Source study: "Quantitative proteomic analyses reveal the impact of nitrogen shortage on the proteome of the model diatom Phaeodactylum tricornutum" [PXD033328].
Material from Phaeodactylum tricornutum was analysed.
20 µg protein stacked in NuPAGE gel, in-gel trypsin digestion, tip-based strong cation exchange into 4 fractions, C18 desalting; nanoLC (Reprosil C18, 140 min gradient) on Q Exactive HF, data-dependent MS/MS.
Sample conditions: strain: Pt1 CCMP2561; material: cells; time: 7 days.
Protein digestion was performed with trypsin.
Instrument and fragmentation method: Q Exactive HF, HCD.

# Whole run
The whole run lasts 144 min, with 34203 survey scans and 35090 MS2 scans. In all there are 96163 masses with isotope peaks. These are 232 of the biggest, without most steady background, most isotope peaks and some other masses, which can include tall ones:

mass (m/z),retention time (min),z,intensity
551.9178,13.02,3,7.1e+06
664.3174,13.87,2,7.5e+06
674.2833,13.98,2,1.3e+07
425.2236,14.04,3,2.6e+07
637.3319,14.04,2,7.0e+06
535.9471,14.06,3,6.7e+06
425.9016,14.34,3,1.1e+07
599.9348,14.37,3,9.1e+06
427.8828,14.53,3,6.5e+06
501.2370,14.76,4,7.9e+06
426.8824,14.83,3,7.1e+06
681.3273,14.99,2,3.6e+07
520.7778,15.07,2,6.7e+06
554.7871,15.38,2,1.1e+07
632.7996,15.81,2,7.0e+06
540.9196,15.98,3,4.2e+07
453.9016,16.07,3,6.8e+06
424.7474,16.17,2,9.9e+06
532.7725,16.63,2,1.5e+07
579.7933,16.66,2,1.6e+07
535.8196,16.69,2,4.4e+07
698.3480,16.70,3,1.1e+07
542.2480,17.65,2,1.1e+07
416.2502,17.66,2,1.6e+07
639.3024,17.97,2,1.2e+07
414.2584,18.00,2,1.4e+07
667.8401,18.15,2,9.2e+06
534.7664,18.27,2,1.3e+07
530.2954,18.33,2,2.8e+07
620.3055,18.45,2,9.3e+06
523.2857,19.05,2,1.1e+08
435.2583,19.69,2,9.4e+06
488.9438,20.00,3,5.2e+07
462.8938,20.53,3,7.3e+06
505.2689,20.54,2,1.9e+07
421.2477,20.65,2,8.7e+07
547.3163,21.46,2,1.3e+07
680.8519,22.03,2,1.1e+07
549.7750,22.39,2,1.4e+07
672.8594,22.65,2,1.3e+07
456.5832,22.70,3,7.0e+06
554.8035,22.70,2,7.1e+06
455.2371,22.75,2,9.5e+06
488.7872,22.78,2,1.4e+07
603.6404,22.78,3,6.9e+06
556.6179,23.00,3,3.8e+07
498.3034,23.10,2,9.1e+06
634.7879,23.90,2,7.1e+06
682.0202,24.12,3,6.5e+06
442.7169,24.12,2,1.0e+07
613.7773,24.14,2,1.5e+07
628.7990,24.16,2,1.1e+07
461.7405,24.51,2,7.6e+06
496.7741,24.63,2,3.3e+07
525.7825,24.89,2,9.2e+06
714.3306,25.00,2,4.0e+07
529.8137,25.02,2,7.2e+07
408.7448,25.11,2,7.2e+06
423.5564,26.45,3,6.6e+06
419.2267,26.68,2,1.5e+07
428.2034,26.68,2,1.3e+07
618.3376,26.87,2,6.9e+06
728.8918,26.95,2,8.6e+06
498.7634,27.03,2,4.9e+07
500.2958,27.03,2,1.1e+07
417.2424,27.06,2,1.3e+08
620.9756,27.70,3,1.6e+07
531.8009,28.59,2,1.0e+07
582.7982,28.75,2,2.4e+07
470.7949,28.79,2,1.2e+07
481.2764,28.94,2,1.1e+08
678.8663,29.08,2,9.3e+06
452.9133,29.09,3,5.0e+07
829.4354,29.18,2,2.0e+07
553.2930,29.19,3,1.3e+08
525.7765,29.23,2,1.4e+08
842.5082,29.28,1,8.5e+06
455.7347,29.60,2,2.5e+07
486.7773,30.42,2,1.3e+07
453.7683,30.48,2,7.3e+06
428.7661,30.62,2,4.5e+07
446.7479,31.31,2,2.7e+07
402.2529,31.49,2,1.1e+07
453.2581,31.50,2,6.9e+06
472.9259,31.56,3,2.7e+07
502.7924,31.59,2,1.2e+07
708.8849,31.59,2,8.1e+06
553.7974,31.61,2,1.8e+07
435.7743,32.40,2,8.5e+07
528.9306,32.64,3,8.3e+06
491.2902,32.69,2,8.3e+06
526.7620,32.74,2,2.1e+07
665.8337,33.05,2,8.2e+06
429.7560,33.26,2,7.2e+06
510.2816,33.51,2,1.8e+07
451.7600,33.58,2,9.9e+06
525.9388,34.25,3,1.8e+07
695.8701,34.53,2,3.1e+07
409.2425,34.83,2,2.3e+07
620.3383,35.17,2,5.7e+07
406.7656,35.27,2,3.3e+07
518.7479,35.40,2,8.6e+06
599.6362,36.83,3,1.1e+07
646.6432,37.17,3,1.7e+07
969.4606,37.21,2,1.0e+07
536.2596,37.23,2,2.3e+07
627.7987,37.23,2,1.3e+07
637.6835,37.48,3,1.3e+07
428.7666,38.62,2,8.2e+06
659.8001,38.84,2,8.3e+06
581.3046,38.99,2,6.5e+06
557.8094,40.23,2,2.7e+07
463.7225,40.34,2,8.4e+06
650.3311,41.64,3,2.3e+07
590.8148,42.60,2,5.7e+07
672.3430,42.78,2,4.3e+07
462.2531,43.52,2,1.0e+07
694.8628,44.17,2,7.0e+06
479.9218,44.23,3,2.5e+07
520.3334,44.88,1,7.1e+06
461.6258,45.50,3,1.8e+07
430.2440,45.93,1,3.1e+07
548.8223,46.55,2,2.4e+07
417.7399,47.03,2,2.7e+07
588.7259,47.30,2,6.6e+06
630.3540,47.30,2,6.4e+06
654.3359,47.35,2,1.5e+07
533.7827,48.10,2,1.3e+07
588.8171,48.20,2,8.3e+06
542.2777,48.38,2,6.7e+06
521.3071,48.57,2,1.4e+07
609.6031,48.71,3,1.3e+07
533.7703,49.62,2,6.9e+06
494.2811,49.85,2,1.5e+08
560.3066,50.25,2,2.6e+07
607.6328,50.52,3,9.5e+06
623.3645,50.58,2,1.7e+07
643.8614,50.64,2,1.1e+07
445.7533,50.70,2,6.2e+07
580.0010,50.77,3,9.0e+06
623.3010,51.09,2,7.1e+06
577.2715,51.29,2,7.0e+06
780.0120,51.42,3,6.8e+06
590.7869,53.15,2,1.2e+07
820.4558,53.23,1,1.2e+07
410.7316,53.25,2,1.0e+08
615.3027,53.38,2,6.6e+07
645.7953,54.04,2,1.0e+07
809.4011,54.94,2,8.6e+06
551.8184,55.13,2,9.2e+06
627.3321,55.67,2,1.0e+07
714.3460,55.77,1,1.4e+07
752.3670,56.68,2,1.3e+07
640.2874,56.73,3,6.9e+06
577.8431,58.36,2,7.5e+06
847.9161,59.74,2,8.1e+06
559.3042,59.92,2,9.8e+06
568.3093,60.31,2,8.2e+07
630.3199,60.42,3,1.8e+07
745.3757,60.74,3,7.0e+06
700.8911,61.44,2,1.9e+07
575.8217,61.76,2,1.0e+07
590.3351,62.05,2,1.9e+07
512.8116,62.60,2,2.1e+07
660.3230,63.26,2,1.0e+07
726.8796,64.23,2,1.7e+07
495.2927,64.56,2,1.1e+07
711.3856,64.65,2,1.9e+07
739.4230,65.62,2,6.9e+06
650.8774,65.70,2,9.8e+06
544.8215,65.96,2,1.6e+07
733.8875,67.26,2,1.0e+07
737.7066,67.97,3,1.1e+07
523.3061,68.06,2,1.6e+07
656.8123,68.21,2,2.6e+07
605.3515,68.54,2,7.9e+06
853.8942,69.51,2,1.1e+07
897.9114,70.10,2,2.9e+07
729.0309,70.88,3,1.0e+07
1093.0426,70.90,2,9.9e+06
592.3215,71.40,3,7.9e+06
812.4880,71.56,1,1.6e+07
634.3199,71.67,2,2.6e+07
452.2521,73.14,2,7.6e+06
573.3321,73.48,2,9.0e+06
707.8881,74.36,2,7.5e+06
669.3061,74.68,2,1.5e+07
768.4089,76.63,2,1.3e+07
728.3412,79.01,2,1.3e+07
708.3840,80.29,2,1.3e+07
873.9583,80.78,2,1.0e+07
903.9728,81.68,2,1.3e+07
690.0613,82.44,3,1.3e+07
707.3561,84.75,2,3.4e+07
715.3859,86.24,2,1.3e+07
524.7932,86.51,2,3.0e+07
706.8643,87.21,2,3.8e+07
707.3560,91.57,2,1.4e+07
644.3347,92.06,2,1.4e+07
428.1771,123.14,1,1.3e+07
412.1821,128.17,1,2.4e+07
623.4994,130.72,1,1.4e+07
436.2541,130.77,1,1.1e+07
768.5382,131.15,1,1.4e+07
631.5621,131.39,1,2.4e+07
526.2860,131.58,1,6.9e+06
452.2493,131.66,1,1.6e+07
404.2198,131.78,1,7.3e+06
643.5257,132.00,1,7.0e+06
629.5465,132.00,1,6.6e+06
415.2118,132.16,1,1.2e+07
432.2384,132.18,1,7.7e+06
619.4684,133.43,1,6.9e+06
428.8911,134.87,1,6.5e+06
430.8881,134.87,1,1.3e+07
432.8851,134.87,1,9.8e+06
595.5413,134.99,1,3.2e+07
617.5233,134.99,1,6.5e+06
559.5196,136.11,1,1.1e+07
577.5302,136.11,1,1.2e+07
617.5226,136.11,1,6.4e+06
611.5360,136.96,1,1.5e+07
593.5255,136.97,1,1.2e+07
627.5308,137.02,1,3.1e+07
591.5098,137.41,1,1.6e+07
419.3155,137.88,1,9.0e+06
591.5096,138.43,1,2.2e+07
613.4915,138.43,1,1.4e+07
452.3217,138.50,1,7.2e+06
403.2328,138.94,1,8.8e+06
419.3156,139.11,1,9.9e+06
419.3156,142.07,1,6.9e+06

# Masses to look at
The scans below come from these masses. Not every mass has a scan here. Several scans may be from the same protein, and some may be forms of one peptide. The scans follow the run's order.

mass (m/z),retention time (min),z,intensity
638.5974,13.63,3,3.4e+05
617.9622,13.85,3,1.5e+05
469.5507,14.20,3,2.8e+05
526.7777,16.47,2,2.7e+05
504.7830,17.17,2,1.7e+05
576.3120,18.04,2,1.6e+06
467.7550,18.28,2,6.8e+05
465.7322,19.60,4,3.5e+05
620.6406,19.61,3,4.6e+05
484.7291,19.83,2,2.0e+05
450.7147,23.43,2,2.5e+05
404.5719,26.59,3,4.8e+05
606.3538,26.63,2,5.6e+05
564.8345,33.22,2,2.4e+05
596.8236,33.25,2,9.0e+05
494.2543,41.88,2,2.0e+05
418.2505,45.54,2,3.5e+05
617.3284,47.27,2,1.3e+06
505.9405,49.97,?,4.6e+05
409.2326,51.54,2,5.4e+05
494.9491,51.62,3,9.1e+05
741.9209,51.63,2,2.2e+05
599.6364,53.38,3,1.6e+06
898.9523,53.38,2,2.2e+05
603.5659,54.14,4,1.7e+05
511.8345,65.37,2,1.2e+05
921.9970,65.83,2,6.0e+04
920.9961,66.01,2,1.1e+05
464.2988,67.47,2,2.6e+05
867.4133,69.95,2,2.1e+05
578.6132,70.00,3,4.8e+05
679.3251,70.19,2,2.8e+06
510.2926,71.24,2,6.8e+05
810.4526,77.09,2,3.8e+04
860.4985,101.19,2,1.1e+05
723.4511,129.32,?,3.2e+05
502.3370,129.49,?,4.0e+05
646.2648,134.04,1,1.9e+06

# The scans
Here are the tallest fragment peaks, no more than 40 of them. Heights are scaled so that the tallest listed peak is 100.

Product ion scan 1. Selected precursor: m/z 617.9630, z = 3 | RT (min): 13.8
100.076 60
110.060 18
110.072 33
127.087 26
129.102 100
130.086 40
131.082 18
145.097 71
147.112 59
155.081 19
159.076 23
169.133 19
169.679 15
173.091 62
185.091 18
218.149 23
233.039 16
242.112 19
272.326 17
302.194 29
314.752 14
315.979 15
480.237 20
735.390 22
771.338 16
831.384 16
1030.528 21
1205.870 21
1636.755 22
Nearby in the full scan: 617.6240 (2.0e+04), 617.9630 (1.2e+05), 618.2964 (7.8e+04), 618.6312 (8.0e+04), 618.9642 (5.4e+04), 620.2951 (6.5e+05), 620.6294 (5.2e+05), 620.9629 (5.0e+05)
Likeliest peptide: unknown

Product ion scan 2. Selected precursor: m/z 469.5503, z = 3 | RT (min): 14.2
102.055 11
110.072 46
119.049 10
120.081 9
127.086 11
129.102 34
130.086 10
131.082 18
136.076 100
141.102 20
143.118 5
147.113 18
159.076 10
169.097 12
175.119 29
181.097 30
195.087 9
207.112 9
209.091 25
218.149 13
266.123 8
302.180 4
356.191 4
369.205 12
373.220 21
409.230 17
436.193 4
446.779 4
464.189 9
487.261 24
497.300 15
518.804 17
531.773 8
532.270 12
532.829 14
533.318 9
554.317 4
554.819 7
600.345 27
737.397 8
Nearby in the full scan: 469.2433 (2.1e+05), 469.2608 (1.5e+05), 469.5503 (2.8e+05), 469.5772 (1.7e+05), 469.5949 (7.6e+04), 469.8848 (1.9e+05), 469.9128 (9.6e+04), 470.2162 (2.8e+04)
Likeliest peptide: YAGHSAC[Carbamidomethyl]AEELAK
Confidence in the match: 60%
Close rivals: none close
Marked peaks:
102.055,imm. E
110.072,imm. H
129.102,y1-H2O
130.086,y1-NH3
136.076,imm. Y
147.113,y1
207.112,a2
218.149,y2
266.123,internal-AGH

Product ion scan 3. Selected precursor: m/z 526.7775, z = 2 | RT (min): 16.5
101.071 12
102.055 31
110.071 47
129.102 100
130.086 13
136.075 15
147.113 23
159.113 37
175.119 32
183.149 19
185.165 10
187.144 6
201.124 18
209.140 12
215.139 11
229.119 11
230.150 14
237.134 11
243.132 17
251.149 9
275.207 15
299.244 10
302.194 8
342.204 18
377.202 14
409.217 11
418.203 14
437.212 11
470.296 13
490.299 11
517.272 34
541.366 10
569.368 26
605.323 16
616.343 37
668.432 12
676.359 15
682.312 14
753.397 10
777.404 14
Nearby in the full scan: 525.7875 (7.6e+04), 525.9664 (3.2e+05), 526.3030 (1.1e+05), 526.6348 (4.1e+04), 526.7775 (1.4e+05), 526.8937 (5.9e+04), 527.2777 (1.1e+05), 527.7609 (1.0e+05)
Likeliest peptide: ADLHVVAGDR
Confidence in the match: 99%
Close rivals: none close
Marked peaks:
110.071,imm. H
175.119,y1
377.202,y7^2+
409.217,a4
418.203,y4
437.212,b4
517.272,y5
616.343,y6
753.397,y7

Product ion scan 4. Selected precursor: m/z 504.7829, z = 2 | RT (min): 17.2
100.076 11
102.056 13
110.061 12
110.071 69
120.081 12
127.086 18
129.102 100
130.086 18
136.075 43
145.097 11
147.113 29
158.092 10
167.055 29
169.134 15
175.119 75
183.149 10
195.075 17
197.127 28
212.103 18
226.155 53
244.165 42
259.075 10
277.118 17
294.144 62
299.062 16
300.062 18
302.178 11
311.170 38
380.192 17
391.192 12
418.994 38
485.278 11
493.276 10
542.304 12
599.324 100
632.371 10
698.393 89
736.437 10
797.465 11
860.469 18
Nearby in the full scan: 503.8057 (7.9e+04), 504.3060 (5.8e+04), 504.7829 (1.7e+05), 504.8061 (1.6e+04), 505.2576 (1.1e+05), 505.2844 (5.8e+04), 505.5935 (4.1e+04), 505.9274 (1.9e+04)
Likeliest peptide: NPVVGGGGPVR
Confidence in the match: 99%
Close rivals: none close
Marked peaks:
158.092,y1-NH3
175.119,y1
195.075,b2-NH3
212.103,b2
294.144,b3-NH3
311.170,b3
485.278,y5
542.304,y6
599.324,y7
698.393,y8
797.465,y9

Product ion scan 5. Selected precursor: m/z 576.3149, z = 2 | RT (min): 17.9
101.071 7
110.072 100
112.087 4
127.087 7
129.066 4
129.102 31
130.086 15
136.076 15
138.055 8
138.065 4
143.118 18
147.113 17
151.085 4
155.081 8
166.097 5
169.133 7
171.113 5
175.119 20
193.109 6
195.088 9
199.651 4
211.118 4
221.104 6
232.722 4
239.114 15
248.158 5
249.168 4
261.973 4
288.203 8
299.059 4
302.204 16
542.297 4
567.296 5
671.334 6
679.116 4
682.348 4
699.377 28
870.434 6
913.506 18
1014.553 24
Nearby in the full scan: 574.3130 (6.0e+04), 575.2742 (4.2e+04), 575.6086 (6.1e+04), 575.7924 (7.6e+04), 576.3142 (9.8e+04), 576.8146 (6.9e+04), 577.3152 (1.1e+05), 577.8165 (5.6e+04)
Likeliest peptide: HTTLPGQELR
Confidence in the match: 99%
Close rivals: none close
Marked peaks:
101.071,imm. Q
110.072,imm. H
112.087,imm. R-NH3
127.087,internal-PG-CO
155.081,internal-PG
175.119,y1
211.118,a2
221.104,b2-H2O
239.114,b2
288.203,y2
682.348,y6-NH3
699.377,y6
913.506,y8
1014.553,y9

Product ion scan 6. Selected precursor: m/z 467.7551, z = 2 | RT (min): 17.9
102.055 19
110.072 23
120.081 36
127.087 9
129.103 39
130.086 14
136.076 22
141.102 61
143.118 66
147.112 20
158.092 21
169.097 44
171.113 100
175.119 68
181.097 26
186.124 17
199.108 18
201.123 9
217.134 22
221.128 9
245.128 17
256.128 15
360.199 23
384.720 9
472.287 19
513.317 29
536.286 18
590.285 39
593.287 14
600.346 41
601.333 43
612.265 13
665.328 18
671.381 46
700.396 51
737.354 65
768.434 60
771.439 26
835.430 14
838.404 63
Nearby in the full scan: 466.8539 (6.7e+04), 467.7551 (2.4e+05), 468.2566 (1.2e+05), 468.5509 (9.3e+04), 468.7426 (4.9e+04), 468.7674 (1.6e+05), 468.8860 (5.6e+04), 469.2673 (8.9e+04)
Likeliest peptide: VAVEM[Oxidation]TIR
Confidence in the match: 99%
Close rivals: none close
Marked peaks:
102.055,imm. E
143.118,a2
158.092,y1-NH3
171.113,b2
175.119,y1
472.287,y4-CH4SO
536.286,y4
601.333,y5-CH4SO
665.328,y5
700.396,y6-CH4SO
771.439,y7-CH4SO
835.430,y7

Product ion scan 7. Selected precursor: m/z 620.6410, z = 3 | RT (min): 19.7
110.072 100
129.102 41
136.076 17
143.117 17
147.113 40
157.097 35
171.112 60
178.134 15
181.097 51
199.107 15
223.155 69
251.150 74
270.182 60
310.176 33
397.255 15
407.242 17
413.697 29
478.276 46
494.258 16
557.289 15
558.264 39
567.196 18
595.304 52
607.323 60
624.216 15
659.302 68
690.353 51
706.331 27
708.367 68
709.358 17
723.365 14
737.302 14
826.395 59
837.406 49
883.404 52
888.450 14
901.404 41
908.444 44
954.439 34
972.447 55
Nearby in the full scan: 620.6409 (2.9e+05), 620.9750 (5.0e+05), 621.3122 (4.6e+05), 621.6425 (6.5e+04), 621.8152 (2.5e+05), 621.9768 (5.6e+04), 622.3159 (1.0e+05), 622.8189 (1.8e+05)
Likeliest peptide: HIGVAETPTAGPGDC[Carbamidomethyl]HIK
Confidence in the match: 99%
Close rivals: none close
Marked peaks:
110.072,imm. H
129.102,y1-H2O
143.117,internal-IG-CO
147.113,y1
157.097,internal-GV
171.112,internal-IG
181.097,internal-TP-H2O
199.107,internal-TP
223.155,a2
251.150,b2
270.182,internal-IGV
397.255,y3
407.242,b4
413.697,y7^2+
478.276,b5
557.289,y4
567.196,internal-PGDC[Carbamidomethyl]H
607.323,b6
690.353,b7-H2O
708.367,b7
826.395,y7
883.404,y8
888.450,b9-H2O
954.439,y9

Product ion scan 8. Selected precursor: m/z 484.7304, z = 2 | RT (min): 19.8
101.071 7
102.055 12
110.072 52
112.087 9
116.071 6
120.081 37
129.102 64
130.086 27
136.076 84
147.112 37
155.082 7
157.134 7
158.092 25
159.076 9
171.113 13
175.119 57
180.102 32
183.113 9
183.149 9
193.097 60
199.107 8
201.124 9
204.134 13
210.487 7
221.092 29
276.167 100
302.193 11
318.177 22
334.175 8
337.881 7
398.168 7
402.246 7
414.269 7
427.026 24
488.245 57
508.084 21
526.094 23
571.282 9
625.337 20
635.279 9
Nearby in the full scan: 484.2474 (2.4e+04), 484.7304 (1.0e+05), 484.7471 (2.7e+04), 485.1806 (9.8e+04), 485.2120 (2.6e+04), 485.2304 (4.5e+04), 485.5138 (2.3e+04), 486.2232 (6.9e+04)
Likeliest peptide: GYLM[Oxidation]PDTR
Confidence in the match: 98%
Close rivals: none close
Marked peaks:
112.087,imm. R-NH3
136.076,imm. Y
158.092,y1-NH3
175.119,y1
193.097,a2
221.092,b2
276.167,y2
334.175,b3
488.245,y4
571.282,y5-CH4SO
635.279,y5

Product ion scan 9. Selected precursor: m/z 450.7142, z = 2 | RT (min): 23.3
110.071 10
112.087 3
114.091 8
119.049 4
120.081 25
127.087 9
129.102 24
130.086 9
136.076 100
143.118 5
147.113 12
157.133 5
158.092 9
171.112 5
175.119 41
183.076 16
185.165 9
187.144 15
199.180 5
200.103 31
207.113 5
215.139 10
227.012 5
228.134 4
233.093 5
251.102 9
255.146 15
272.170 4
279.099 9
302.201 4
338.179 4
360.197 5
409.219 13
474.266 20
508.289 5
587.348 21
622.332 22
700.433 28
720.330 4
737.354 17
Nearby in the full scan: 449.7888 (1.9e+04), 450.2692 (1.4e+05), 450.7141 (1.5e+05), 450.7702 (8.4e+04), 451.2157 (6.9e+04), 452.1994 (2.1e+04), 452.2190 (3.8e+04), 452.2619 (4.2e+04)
Likeliest peptide: YDNVSFR
Confidence in the match: 99%
Close rivals: none close
Marked peaks:
112.087,imm. R-NH3
120.081,imm. F
136.076,imm. Y
158.092,y1-NH3
175.119,y1
251.102,a2
279.099,b2
409.219,y3
508.289,y4
622.332,y5
720.330,y6-NH3
737.354,y6

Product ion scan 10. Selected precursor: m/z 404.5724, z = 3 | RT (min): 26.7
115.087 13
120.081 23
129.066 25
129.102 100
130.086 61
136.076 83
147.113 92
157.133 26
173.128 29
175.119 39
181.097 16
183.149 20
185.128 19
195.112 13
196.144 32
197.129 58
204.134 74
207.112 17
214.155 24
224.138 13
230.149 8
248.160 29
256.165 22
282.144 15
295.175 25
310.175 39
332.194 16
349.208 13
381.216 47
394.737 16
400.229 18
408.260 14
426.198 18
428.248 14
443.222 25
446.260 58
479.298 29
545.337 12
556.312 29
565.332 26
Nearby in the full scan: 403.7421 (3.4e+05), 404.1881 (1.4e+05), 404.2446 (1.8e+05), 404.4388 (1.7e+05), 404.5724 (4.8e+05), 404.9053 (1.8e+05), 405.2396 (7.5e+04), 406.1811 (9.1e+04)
Likeliest peptide: KADQLPLPTTK
Confidence in the match: 99%
Close rivals: none close
Marked peaks:
129.102,y1-H2O
130.086,y1-NH3
147.113,y1
230.149,y2-H2O
248.160,y2
349.208,y3
426.198,b4-NH3
428.248,y4-H2O
443.222,b4
446.260,y4
556.312,b5

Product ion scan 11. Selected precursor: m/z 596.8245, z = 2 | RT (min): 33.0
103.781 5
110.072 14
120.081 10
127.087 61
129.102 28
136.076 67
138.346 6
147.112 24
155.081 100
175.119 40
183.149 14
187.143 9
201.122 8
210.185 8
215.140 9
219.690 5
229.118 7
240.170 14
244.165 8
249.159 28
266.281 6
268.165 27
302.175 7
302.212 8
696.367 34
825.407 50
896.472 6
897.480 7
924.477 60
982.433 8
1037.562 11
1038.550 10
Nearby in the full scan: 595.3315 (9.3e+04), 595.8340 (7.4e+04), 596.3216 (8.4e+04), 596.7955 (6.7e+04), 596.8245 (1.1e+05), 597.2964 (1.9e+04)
Likeliest peptide: GPIVESTYAVR picked at isotope +1
Confidence in the match: 99%
Close rivals: none close
Marked peaks:
127.087,a2
136.076,imm. Y
155.081,b2
175.119,y1
201.122,internal-VE-CO
229.118,internal-VE
240.170,a3
268.165,b3
696.367,y6
825.407,y7
924.477,y8
1037.562,y9

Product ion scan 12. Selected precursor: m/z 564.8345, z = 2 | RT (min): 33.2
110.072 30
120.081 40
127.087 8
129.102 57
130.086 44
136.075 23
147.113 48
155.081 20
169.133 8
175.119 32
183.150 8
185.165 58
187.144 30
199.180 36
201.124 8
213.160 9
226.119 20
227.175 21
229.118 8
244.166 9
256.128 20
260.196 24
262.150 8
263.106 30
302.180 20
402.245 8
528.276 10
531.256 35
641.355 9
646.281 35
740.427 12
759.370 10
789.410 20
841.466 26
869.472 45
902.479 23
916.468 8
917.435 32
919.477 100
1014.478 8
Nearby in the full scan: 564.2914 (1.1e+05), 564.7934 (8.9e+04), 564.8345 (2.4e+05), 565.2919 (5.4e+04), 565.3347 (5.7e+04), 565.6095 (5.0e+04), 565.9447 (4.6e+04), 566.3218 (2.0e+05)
Likeliest peptide: LLLSAGPQTTK
Confidence in the match: 60%
Close rivals: none close
Marked peaks:
129.102,y1-H2O
130.086,y1-NH3
147.113,y1
199.180,a2
227.175,b2
789.410,y8
902.479,y9

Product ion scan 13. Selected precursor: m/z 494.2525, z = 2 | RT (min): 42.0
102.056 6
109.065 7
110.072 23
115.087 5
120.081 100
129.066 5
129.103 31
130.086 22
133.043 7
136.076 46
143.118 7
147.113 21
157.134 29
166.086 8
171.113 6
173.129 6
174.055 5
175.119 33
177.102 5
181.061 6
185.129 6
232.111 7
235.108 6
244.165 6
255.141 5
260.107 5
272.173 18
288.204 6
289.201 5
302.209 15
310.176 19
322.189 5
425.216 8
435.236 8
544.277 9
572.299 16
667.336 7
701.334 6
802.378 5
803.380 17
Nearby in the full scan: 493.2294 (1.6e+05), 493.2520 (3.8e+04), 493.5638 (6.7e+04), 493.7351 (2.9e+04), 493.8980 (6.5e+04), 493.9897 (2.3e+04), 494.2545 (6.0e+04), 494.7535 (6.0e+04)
Likeliest peptide: LAC[Carbamidomethyl]VSFYK
Confidence in the match: 65%
Close rivals: none close
Marked peaks:
120.081,imm. F
129.103,y1-H2O
130.086,y1-NH3
133.043,imm. C(cam)
136.076,imm. Y
147.113,y1
157.134,a2
185.129,b2
232.111,internal-C[Carbamidomethyl]V-CO
235.108,internal-SF
260.107,internal-C[Carbamidomethyl]V
310.176,y2
544.277,y4
803.380,y6

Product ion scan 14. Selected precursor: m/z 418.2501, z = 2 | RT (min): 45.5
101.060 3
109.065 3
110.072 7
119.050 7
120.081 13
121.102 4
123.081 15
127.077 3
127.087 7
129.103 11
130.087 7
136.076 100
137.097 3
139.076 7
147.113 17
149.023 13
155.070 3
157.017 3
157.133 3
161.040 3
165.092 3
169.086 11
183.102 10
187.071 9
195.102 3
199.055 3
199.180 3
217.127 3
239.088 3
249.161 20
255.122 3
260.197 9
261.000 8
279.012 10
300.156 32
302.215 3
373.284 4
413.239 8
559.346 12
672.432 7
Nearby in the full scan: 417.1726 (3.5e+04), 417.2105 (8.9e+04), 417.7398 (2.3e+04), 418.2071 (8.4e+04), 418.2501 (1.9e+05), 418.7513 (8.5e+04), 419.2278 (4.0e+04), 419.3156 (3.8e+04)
Likeliest peptide: YIADLIK
Confidence in the match: 95%
Close rivals: none close
Marked peaks:
129.103,y1-H2O
130.087,y1-NH3
136.076,imm. Y
147.113,y1
187.071,internal-AD
249.161,a2
260.197,y2
300.156,internal-IAD
373.284,y3
413.239,internal-IADL
559.346,y5
672.432,y6

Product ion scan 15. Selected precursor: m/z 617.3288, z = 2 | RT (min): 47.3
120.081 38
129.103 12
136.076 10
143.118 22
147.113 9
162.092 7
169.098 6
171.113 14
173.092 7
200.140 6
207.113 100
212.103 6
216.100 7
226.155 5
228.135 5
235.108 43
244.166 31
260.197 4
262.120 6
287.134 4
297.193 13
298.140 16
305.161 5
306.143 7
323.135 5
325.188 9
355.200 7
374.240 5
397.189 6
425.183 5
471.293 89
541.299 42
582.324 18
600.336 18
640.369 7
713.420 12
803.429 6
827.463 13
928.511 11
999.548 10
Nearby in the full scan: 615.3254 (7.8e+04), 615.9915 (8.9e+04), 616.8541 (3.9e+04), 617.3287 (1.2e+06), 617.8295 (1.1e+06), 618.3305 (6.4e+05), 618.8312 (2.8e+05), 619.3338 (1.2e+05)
Likeliest peptide: SFATNIEPGGLK
Confidence in the match: 99%
Close rivals: none close
Marked peaks:
120.081,imm. F
129.103,y1-H2O
143.118,internal-GL-CO
147.113,y1
171.113,internal-GL
173.092,internal-AT
200.140,internal-NI-CO
207.113,a2
212.103,internal-PGG
216.100,internal-TN
228.135,internal-NI
235.108,b2
260.197,y2
287.134,internal-ATN
306.143,b3
325.188,internal-PGGL
374.240,y4
471.293,y5
582.324,y6-H2O
600.336,y6
713.420,y7
827.463,y8
928.511,y9
999.548,y10

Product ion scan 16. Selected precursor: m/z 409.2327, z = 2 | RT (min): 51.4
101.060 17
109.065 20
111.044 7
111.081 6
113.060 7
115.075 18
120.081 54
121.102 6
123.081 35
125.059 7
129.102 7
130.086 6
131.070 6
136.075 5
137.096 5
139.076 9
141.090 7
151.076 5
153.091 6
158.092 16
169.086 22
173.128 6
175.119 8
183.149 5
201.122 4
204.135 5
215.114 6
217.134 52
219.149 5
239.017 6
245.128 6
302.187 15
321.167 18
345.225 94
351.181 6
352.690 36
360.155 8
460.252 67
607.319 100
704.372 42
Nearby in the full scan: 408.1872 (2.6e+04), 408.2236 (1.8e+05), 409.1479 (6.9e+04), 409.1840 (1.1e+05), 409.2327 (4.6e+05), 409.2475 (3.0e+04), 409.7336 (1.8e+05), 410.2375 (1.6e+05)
Likeliest peptide: IPFDLGR
Confidence in the match: 99%
Close rivals: none close
Marked peaks:
120.081,imm. F
158.092,y1-NH3
175.119,y1
183.149,a2
215.114,y2-NH3
217.134,internal-PF-CO
245.128,internal-PF
345.225,y3
352.690,y6^2+
360.155,internal-PFD
460.252,y4
607.319,y5
704.372,y6

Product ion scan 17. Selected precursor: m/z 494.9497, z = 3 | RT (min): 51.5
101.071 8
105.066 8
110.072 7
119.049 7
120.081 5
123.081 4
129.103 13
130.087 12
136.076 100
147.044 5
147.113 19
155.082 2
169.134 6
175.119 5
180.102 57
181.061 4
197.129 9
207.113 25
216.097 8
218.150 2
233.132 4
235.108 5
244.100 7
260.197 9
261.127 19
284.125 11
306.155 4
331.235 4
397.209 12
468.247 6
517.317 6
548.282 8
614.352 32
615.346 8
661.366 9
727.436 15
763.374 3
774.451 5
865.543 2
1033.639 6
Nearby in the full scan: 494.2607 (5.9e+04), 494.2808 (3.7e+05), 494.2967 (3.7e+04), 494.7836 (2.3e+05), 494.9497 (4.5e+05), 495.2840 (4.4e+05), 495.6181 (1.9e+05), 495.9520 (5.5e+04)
Likeliest peptide: YASQPAHIEIILK
Confidence in the match: 90%
Close rivals: none close
Marked peaks:
101.071,imm. Q
110.072,imm. H
129.103,y1-H2O
130.087,y1-NH3
136.076,imm. Y
147.113,y1
207.113,a2
235.108,b2
260.197,y2
306.155,internal-PAH
517.317,y9^2+
548.282,internal-PAHIE
661.366,internal-PAHIEI
865.543,y7
1033.639,y9

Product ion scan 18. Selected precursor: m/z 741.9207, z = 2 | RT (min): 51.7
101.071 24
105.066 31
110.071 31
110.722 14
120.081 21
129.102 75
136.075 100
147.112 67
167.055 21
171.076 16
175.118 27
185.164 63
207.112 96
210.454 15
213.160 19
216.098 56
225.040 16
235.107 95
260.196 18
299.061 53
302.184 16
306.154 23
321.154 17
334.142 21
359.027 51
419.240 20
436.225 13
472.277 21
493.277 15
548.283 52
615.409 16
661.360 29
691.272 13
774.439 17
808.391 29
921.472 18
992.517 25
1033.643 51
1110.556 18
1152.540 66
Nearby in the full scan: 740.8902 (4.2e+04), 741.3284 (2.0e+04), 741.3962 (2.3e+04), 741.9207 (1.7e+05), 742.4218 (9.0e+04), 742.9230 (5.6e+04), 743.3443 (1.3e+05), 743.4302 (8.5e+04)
Same neutral mass as scan 17, in a different charge state and at about the same time. Recurring here: that scan's b2, y1, y2 and y9.
Likeliest peptide: YASQPAHIEIILK
Confidence in the match: 99%
Close rivals: none close
Marked peaks:
101.071,imm. Q
110.071,imm. H
129.102,y1-H2O
136.075,imm. Y
147.112,y1
207.112,a2
235.107,b2
260.196,y2
306.154,internal-PAH
419.240,internal-PAHI
493.277,internal-HIEI
548.283,internal-PAHIE
615.409,y5
1033.643,y9
1110.556,b10

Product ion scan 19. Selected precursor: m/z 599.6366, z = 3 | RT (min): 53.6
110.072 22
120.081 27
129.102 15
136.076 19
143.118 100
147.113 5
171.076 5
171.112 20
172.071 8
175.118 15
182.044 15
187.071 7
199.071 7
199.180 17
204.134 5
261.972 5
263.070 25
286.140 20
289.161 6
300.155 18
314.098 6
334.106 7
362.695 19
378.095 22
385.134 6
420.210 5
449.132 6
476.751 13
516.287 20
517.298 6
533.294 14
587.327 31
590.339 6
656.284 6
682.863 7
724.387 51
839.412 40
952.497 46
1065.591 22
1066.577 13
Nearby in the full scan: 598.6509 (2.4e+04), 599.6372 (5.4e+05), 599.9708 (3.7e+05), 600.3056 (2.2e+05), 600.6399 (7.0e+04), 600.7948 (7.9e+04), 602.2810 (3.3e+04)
Likeliest peptide: GLDM[Oxidation]DALIIDHAQVNR
Confidence in the match: 99%
Close rivals: none close
Marked peaks:
110.072,imm. H
143.118,a2
171.112,b2
175.118,y1
187.071,internal-DA
263.070,internal-DM[Oxidation]
286.140,b3
289.161,y2
300.155,internal-DAL
334.106,internal-M[Oxidation]DA
362.695,y6^2+
378.095,internal-DM[Oxidation]D
420.210,y7^2+
449.132,internal-DM[Oxidation]DA
476.751,y8^2+
516.287,y4
533.294,y9^2+
587.327,y5
682.863,y12^2+
724.387,y6
839.412,y7
952.497,y8
1065.591,y9

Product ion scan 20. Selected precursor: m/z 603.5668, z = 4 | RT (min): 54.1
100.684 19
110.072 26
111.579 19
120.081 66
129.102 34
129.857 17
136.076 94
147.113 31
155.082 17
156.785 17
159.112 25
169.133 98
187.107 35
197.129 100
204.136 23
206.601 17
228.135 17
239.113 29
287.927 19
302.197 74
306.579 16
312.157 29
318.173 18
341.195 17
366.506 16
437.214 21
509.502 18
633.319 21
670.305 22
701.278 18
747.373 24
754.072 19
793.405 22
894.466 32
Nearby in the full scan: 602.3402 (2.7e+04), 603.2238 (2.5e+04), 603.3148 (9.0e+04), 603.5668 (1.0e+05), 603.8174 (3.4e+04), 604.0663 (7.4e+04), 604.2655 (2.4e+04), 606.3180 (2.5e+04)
Likeliest peptide: THPTPVNVSVLPVDNAVEEAHGK picked at isotope +1
Confidence in the match: 90%
Close rivals: none close
Marked peaks:
110.072,imm. H
129.102,y1-H2O
147.113,y1
187.107,y2-NH3
204.136,y2
239.113,b2
312.157,internal-PVD
341.195,y3
437.214,b4
633.319,y12^2+
670.305,y6
747.373,b7

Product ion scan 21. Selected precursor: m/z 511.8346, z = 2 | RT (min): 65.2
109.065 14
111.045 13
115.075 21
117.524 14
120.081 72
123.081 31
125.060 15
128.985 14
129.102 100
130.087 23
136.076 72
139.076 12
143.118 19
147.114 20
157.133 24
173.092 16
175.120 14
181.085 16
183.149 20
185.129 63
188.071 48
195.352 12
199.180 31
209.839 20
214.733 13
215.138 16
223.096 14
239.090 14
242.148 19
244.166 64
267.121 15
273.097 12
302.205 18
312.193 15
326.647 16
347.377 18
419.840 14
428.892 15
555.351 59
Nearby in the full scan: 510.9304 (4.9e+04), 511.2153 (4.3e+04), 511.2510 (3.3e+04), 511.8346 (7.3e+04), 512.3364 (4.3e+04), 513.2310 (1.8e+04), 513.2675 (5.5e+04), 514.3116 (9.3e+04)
Likeliest peptide: LAVALPITPK
Confidence in the match: 90%
Close rivals: none close
Marked peaks:
129.102,y1-H2O
130.087,y1-NH3
147.114,y1
157.133,a2
185.129,b2
242.148,internal-AVA
244.166,y2
312.193,internal-PIT
555.351,y5

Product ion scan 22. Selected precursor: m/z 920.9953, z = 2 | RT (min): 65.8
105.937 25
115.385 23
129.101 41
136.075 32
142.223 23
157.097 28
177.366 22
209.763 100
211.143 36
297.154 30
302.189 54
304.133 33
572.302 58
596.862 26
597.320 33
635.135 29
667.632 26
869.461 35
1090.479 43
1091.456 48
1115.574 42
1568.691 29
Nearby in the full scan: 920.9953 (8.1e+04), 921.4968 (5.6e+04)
Likeliest peptide: GVM[Oxidation]PILVGTGTINPDNVK
Confidence in the match: 60%
Close rivals: none close
Marked peaks:
129.101,a2
157.097,b2
304.133,b3
572.302,y5
1115.574,y11

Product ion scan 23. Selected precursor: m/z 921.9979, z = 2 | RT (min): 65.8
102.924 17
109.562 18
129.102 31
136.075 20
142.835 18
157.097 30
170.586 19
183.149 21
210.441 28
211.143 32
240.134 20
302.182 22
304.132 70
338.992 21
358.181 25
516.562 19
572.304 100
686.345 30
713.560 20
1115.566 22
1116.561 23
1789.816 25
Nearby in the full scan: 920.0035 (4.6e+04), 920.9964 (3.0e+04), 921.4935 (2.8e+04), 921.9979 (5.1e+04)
Likeliest peptide: GVM[Oxidation]PILVGTGTINPDNVK picked at isotope +2
Confidence in the match: 90%
Close rivals: none close
Marked peaks:
129.102,a2
157.097,b2
183.149,internal-PI-CO
211.143,internal-PI
240.134,b3-CH4SO
304.132,b3
358.181,internal-M[Oxidation]PI
572.304,y5
686.345,y6
1115.566,y11
1116.561,y11 M+1

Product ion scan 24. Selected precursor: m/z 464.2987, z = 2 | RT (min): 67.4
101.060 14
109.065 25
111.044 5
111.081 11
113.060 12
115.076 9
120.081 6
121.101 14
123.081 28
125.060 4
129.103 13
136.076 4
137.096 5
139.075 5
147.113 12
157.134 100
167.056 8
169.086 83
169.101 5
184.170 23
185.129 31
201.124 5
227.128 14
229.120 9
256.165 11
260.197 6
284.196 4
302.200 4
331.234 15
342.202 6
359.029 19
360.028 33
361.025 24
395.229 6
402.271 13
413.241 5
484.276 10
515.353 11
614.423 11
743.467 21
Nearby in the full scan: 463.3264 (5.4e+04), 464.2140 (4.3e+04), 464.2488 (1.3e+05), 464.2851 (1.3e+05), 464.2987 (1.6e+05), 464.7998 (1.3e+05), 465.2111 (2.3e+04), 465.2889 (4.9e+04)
Likeliest peptide: AIEVLAALK
Confidence in the match: 99%
Close rivals: none close
Marked peaks:
129.103,y1-H2O
147.113,y1
157.134,a2
185.129,b2
256.165,internal-LAA
260.197,y2
284.196,internal-VLA
331.234,y3
342.202,internal-IEV
395.229,b4-H2O
402.271,y4
413.241,b4
515.353,y5
614.423,y6
743.467,y7

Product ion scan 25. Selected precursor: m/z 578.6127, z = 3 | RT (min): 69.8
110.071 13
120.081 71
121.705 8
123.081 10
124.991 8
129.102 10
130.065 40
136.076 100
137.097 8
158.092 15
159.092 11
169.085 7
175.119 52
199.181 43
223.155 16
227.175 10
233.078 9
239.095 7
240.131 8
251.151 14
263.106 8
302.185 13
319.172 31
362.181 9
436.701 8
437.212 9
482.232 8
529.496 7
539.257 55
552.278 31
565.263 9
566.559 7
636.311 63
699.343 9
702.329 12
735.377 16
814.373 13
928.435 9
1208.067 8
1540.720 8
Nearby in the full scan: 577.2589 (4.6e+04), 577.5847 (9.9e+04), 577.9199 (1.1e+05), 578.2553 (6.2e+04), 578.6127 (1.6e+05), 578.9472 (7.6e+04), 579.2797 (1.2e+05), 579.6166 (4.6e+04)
Likeliest peptide: HIETAFDNAVAQFDR
Confidence in the match: 99%
Close rivals: none close
Marked peaks:
110.071,imm. H
120.081,imm. F
158.092,y1-NH3
175.119,y1
223.155,a2
251.151,b2
362.181,b3-H2O
437.212,y3
552.278,b5
636.311,y5
699.343,b6
735.377,y6
814.373,b7

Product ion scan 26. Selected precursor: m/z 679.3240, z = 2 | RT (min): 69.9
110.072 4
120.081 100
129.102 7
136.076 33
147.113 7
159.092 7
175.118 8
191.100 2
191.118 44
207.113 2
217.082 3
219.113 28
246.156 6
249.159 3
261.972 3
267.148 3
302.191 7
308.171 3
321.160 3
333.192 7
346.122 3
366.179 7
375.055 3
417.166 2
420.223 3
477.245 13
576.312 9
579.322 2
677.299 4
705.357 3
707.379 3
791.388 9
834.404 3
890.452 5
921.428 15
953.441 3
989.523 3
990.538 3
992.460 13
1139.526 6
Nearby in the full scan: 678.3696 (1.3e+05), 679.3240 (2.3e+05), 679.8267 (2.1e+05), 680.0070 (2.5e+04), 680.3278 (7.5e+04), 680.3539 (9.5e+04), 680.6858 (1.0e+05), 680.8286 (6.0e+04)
Likeliest peptide: AFFASEEVGSWK
Confidence in the match: 99%
Close rivals: none close
Marked peaks:
120.081,imm. F
129.102,y1-H2O
147.113,y1
159.092,imm. W
191.118,a2
217.082,internal-SE
219.113,b2
333.192,y2
346.122,internal-SEE
366.179,b3
420.223,y3
477.245,y4
576.312,y5
705.357,y6
834.404,y7
921.428,y8
992.460,y9
1139.526,y10

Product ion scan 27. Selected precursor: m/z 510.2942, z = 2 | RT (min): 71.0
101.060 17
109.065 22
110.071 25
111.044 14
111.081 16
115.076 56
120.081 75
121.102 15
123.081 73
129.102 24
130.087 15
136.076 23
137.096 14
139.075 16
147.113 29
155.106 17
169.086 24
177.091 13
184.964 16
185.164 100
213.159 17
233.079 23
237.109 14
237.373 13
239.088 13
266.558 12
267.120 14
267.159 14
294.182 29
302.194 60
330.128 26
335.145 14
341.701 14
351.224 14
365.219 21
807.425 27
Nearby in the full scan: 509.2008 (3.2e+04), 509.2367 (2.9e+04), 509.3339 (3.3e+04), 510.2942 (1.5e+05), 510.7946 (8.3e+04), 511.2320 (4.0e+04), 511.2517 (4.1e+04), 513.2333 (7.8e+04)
Likeliest peptide: VLDDVLAFK
Confidence in the match: 95%
Close rivals: none close
Marked peaks:
120.081,imm. F
129.102,y1-H2O
130.087,y1-NH3
147.113,y1
185.164,a2
213.159,b2
294.182,y2
330.128,internal-DDV
365.219,y3
807.425,y7

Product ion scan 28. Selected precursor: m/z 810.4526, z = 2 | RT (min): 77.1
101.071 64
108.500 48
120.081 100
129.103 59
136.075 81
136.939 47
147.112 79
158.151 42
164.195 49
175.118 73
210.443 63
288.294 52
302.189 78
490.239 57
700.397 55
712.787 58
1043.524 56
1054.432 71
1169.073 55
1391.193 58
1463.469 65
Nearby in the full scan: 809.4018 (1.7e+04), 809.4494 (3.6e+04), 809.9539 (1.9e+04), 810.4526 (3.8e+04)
Likeliest peptide: unassigned

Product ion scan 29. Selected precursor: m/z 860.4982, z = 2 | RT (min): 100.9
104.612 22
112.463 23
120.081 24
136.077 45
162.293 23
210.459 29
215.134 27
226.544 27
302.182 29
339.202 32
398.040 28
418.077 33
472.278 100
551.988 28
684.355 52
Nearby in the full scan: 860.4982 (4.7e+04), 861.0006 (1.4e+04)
Likeliest peptide: IVSPLQALTIPDPEVK
Confidence in the match: 60%
Close rivals: none close
Marked peaks:
339.202,internal-PLQ
472.278,y4
684.355,y6

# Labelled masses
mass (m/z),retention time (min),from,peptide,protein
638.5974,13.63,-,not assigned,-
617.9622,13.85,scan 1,not assigned,-
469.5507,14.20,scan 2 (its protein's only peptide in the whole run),YAGHSAC[Carbamidomethyl]AEELAK (uncertain),"VPS45, if the peptide is right (rests on one peptide)"
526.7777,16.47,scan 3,ADLHVVAGDR,persulfide dioxygenase (B7GDI2)
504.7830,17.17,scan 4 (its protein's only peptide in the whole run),NPVVGGGGPVR,Uncharacterized protein (A0A8J9TAF8) (rests on one peptide)
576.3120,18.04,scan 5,HTTLPGQELR,Ornithine cyclodeaminase (A0A8J9X9H9)
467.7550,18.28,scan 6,VAVEM[Oxidation]TIR,peptidylprolyl isomerase (A0A8J9S4F8)
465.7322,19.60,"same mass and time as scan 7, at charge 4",HIGVAETPTAGPGDC[Carbamidomethyl]HIK,Ornithine cyclodeaminase (A0A8J9X9H9)
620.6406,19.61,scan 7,HIGVAETPTAGPGDC[Carbamidomethyl]HIK,Ornithine cyclodeaminase (A0A8J9X9H9)
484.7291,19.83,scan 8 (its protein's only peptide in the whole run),GYLM[Oxidation]PDTR,UBL3-like ubiquitin domain-containing protein (B7G0P2) (rests on one peptide)
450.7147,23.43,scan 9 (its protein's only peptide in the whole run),YDNVSFR,"Pds-like3, phytoene desaturase-like protein (B7GA36) (rests on one peptide)"
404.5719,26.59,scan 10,KADQLPLPTTK,peptidylprolyl isomerase (A0A8J9S4F8)
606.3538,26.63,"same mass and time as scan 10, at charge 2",KADQLPLPTTK,peptidylprolyl isomerase (A0A8J9S4F8)
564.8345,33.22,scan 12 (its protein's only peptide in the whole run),LLLSAGPQTTK (uncertain),"NAD(P) transhydrogenase, mitochondrial (B7GC36), if the peptide is right (rests on one peptide)"
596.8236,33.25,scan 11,GPIVESTYAVR picked at isotope +1,Uncharacterized protein (B5Y3T0)
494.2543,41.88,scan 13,LAC[Carbamidomethyl]VSFYK (uncertain),"Ornithine cyclodeaminase (A0A8J9X9H9), if the peptide is right"
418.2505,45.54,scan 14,YIADLIK,Ornithine cyclodeaminase (A0A8J9X9H9)
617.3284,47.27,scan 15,SFATNIEPGGLK,peptidylprolyl isomerase (A0A8J9S4F8)
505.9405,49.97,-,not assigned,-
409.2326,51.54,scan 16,IPFDLGR,NAD-dependent epimerase/dehydratase domain-containing protein (B7FQ48)
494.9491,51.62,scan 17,YASQPAHIEIILK,Uncharacterized protein (A0A8J9T9T7)
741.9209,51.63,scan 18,YASQPAHIEIILK,Uncharacterized protein (A0A8J9T9T7)
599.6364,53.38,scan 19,GLDM[Oxidation]DALIIDHAQVNR,Uncharacterized protein (A0A8J9T9T7)
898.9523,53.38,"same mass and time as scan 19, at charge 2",GLDM[Oxidation]DALIIDHAQVNR,Uncharacterized protein (A0A8J9T9T7)
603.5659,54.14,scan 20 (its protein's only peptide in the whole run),THPTPVNVSVLPVDNAVEEAHGK picked at isotope +1,UBL3-like ubiquitin domain-containing protein (B7G0P2) (rests on one peptide)
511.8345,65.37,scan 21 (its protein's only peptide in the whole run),LAVALPITPK,DUF1279 domain-containing protein (A0A8J9T9H1) (rests on one peptide)
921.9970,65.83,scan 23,GVM[Oxidation]PILVGTGTINPDNVK picked at isotope +2,4-hydroxy-tetrahydrodipicolinate synthase (A0A8J9TFA1)
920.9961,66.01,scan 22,GVM[Oxidation]PILVGTGTINPDNVK (uncertain),"4-hydroxy-tetrahydrodipicolinate synthase (A0A8J9TFA1), if the peptide is right"
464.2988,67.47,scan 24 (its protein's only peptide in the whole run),AIEVLAALK,Uncharacterized protein (A0A8J9S2T8) (rests on one peptide)
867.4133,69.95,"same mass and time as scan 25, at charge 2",HIETAFDNAVAQFDR,Uncharacterized protein (B5Y3T0)
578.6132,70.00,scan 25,HIETAFDNAVAQFDR,Uncharacterized protein (B5Y3T0)
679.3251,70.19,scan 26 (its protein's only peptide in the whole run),AFFASEEVGSWK,Uncharacterized protein (A0A8J9SND8) (rests on one peptide)
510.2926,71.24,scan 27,VLDDVLAFK,Uncharacterized protein (A0A8J9T9T7)
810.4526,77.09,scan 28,not assigned,-
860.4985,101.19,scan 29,IVSPLQALTIPDPEVK (uncertain),"Uncharacterized protein (B5Y3T0), if the peptide is right"
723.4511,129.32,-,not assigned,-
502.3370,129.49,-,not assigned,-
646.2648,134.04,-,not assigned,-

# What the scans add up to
- Scans 5, 7 and 14: 3 peptides of Ornithine cyclodeaminase (PTTT1_LOCUS48547, A0A8J9X9H9). These scans cover residues 67-84, 153-162 and 272-278 of its 346 residues. Scan 13 may belong here too.
- Scans 6, 10 and 15: 3 peptides of peptidylprolyl isomerase (PTTT1_LOCUS20880, A0A8J9S4F8). These scans cover residues 138-145, 148-159 and 212-222 of its 248 residues.
- Scans 8 and 20: 2 peptides of UBL3-like ubiquitin domain-containing protein (PHATRDRAFT_46277, B7G0P2). These scans cover residues 133-140 and 152-174 of its 217 residues.
- Scans 11 and 25: 2 peptides of Uncharacterized protein (PHATR_46792, B5Y3T0). These scans cover residues 106-120 and 202-212 of its 304 residues. Scan 29 may belong here too.
- Scans 17, 18, 19 and 27: 3 peptides of Uncharacterized protein (PTTT1_LOCUS14919, A0A8J9T9T7). These scans cover residues 47-55, 108-123 and 141-153 of its 185 residues.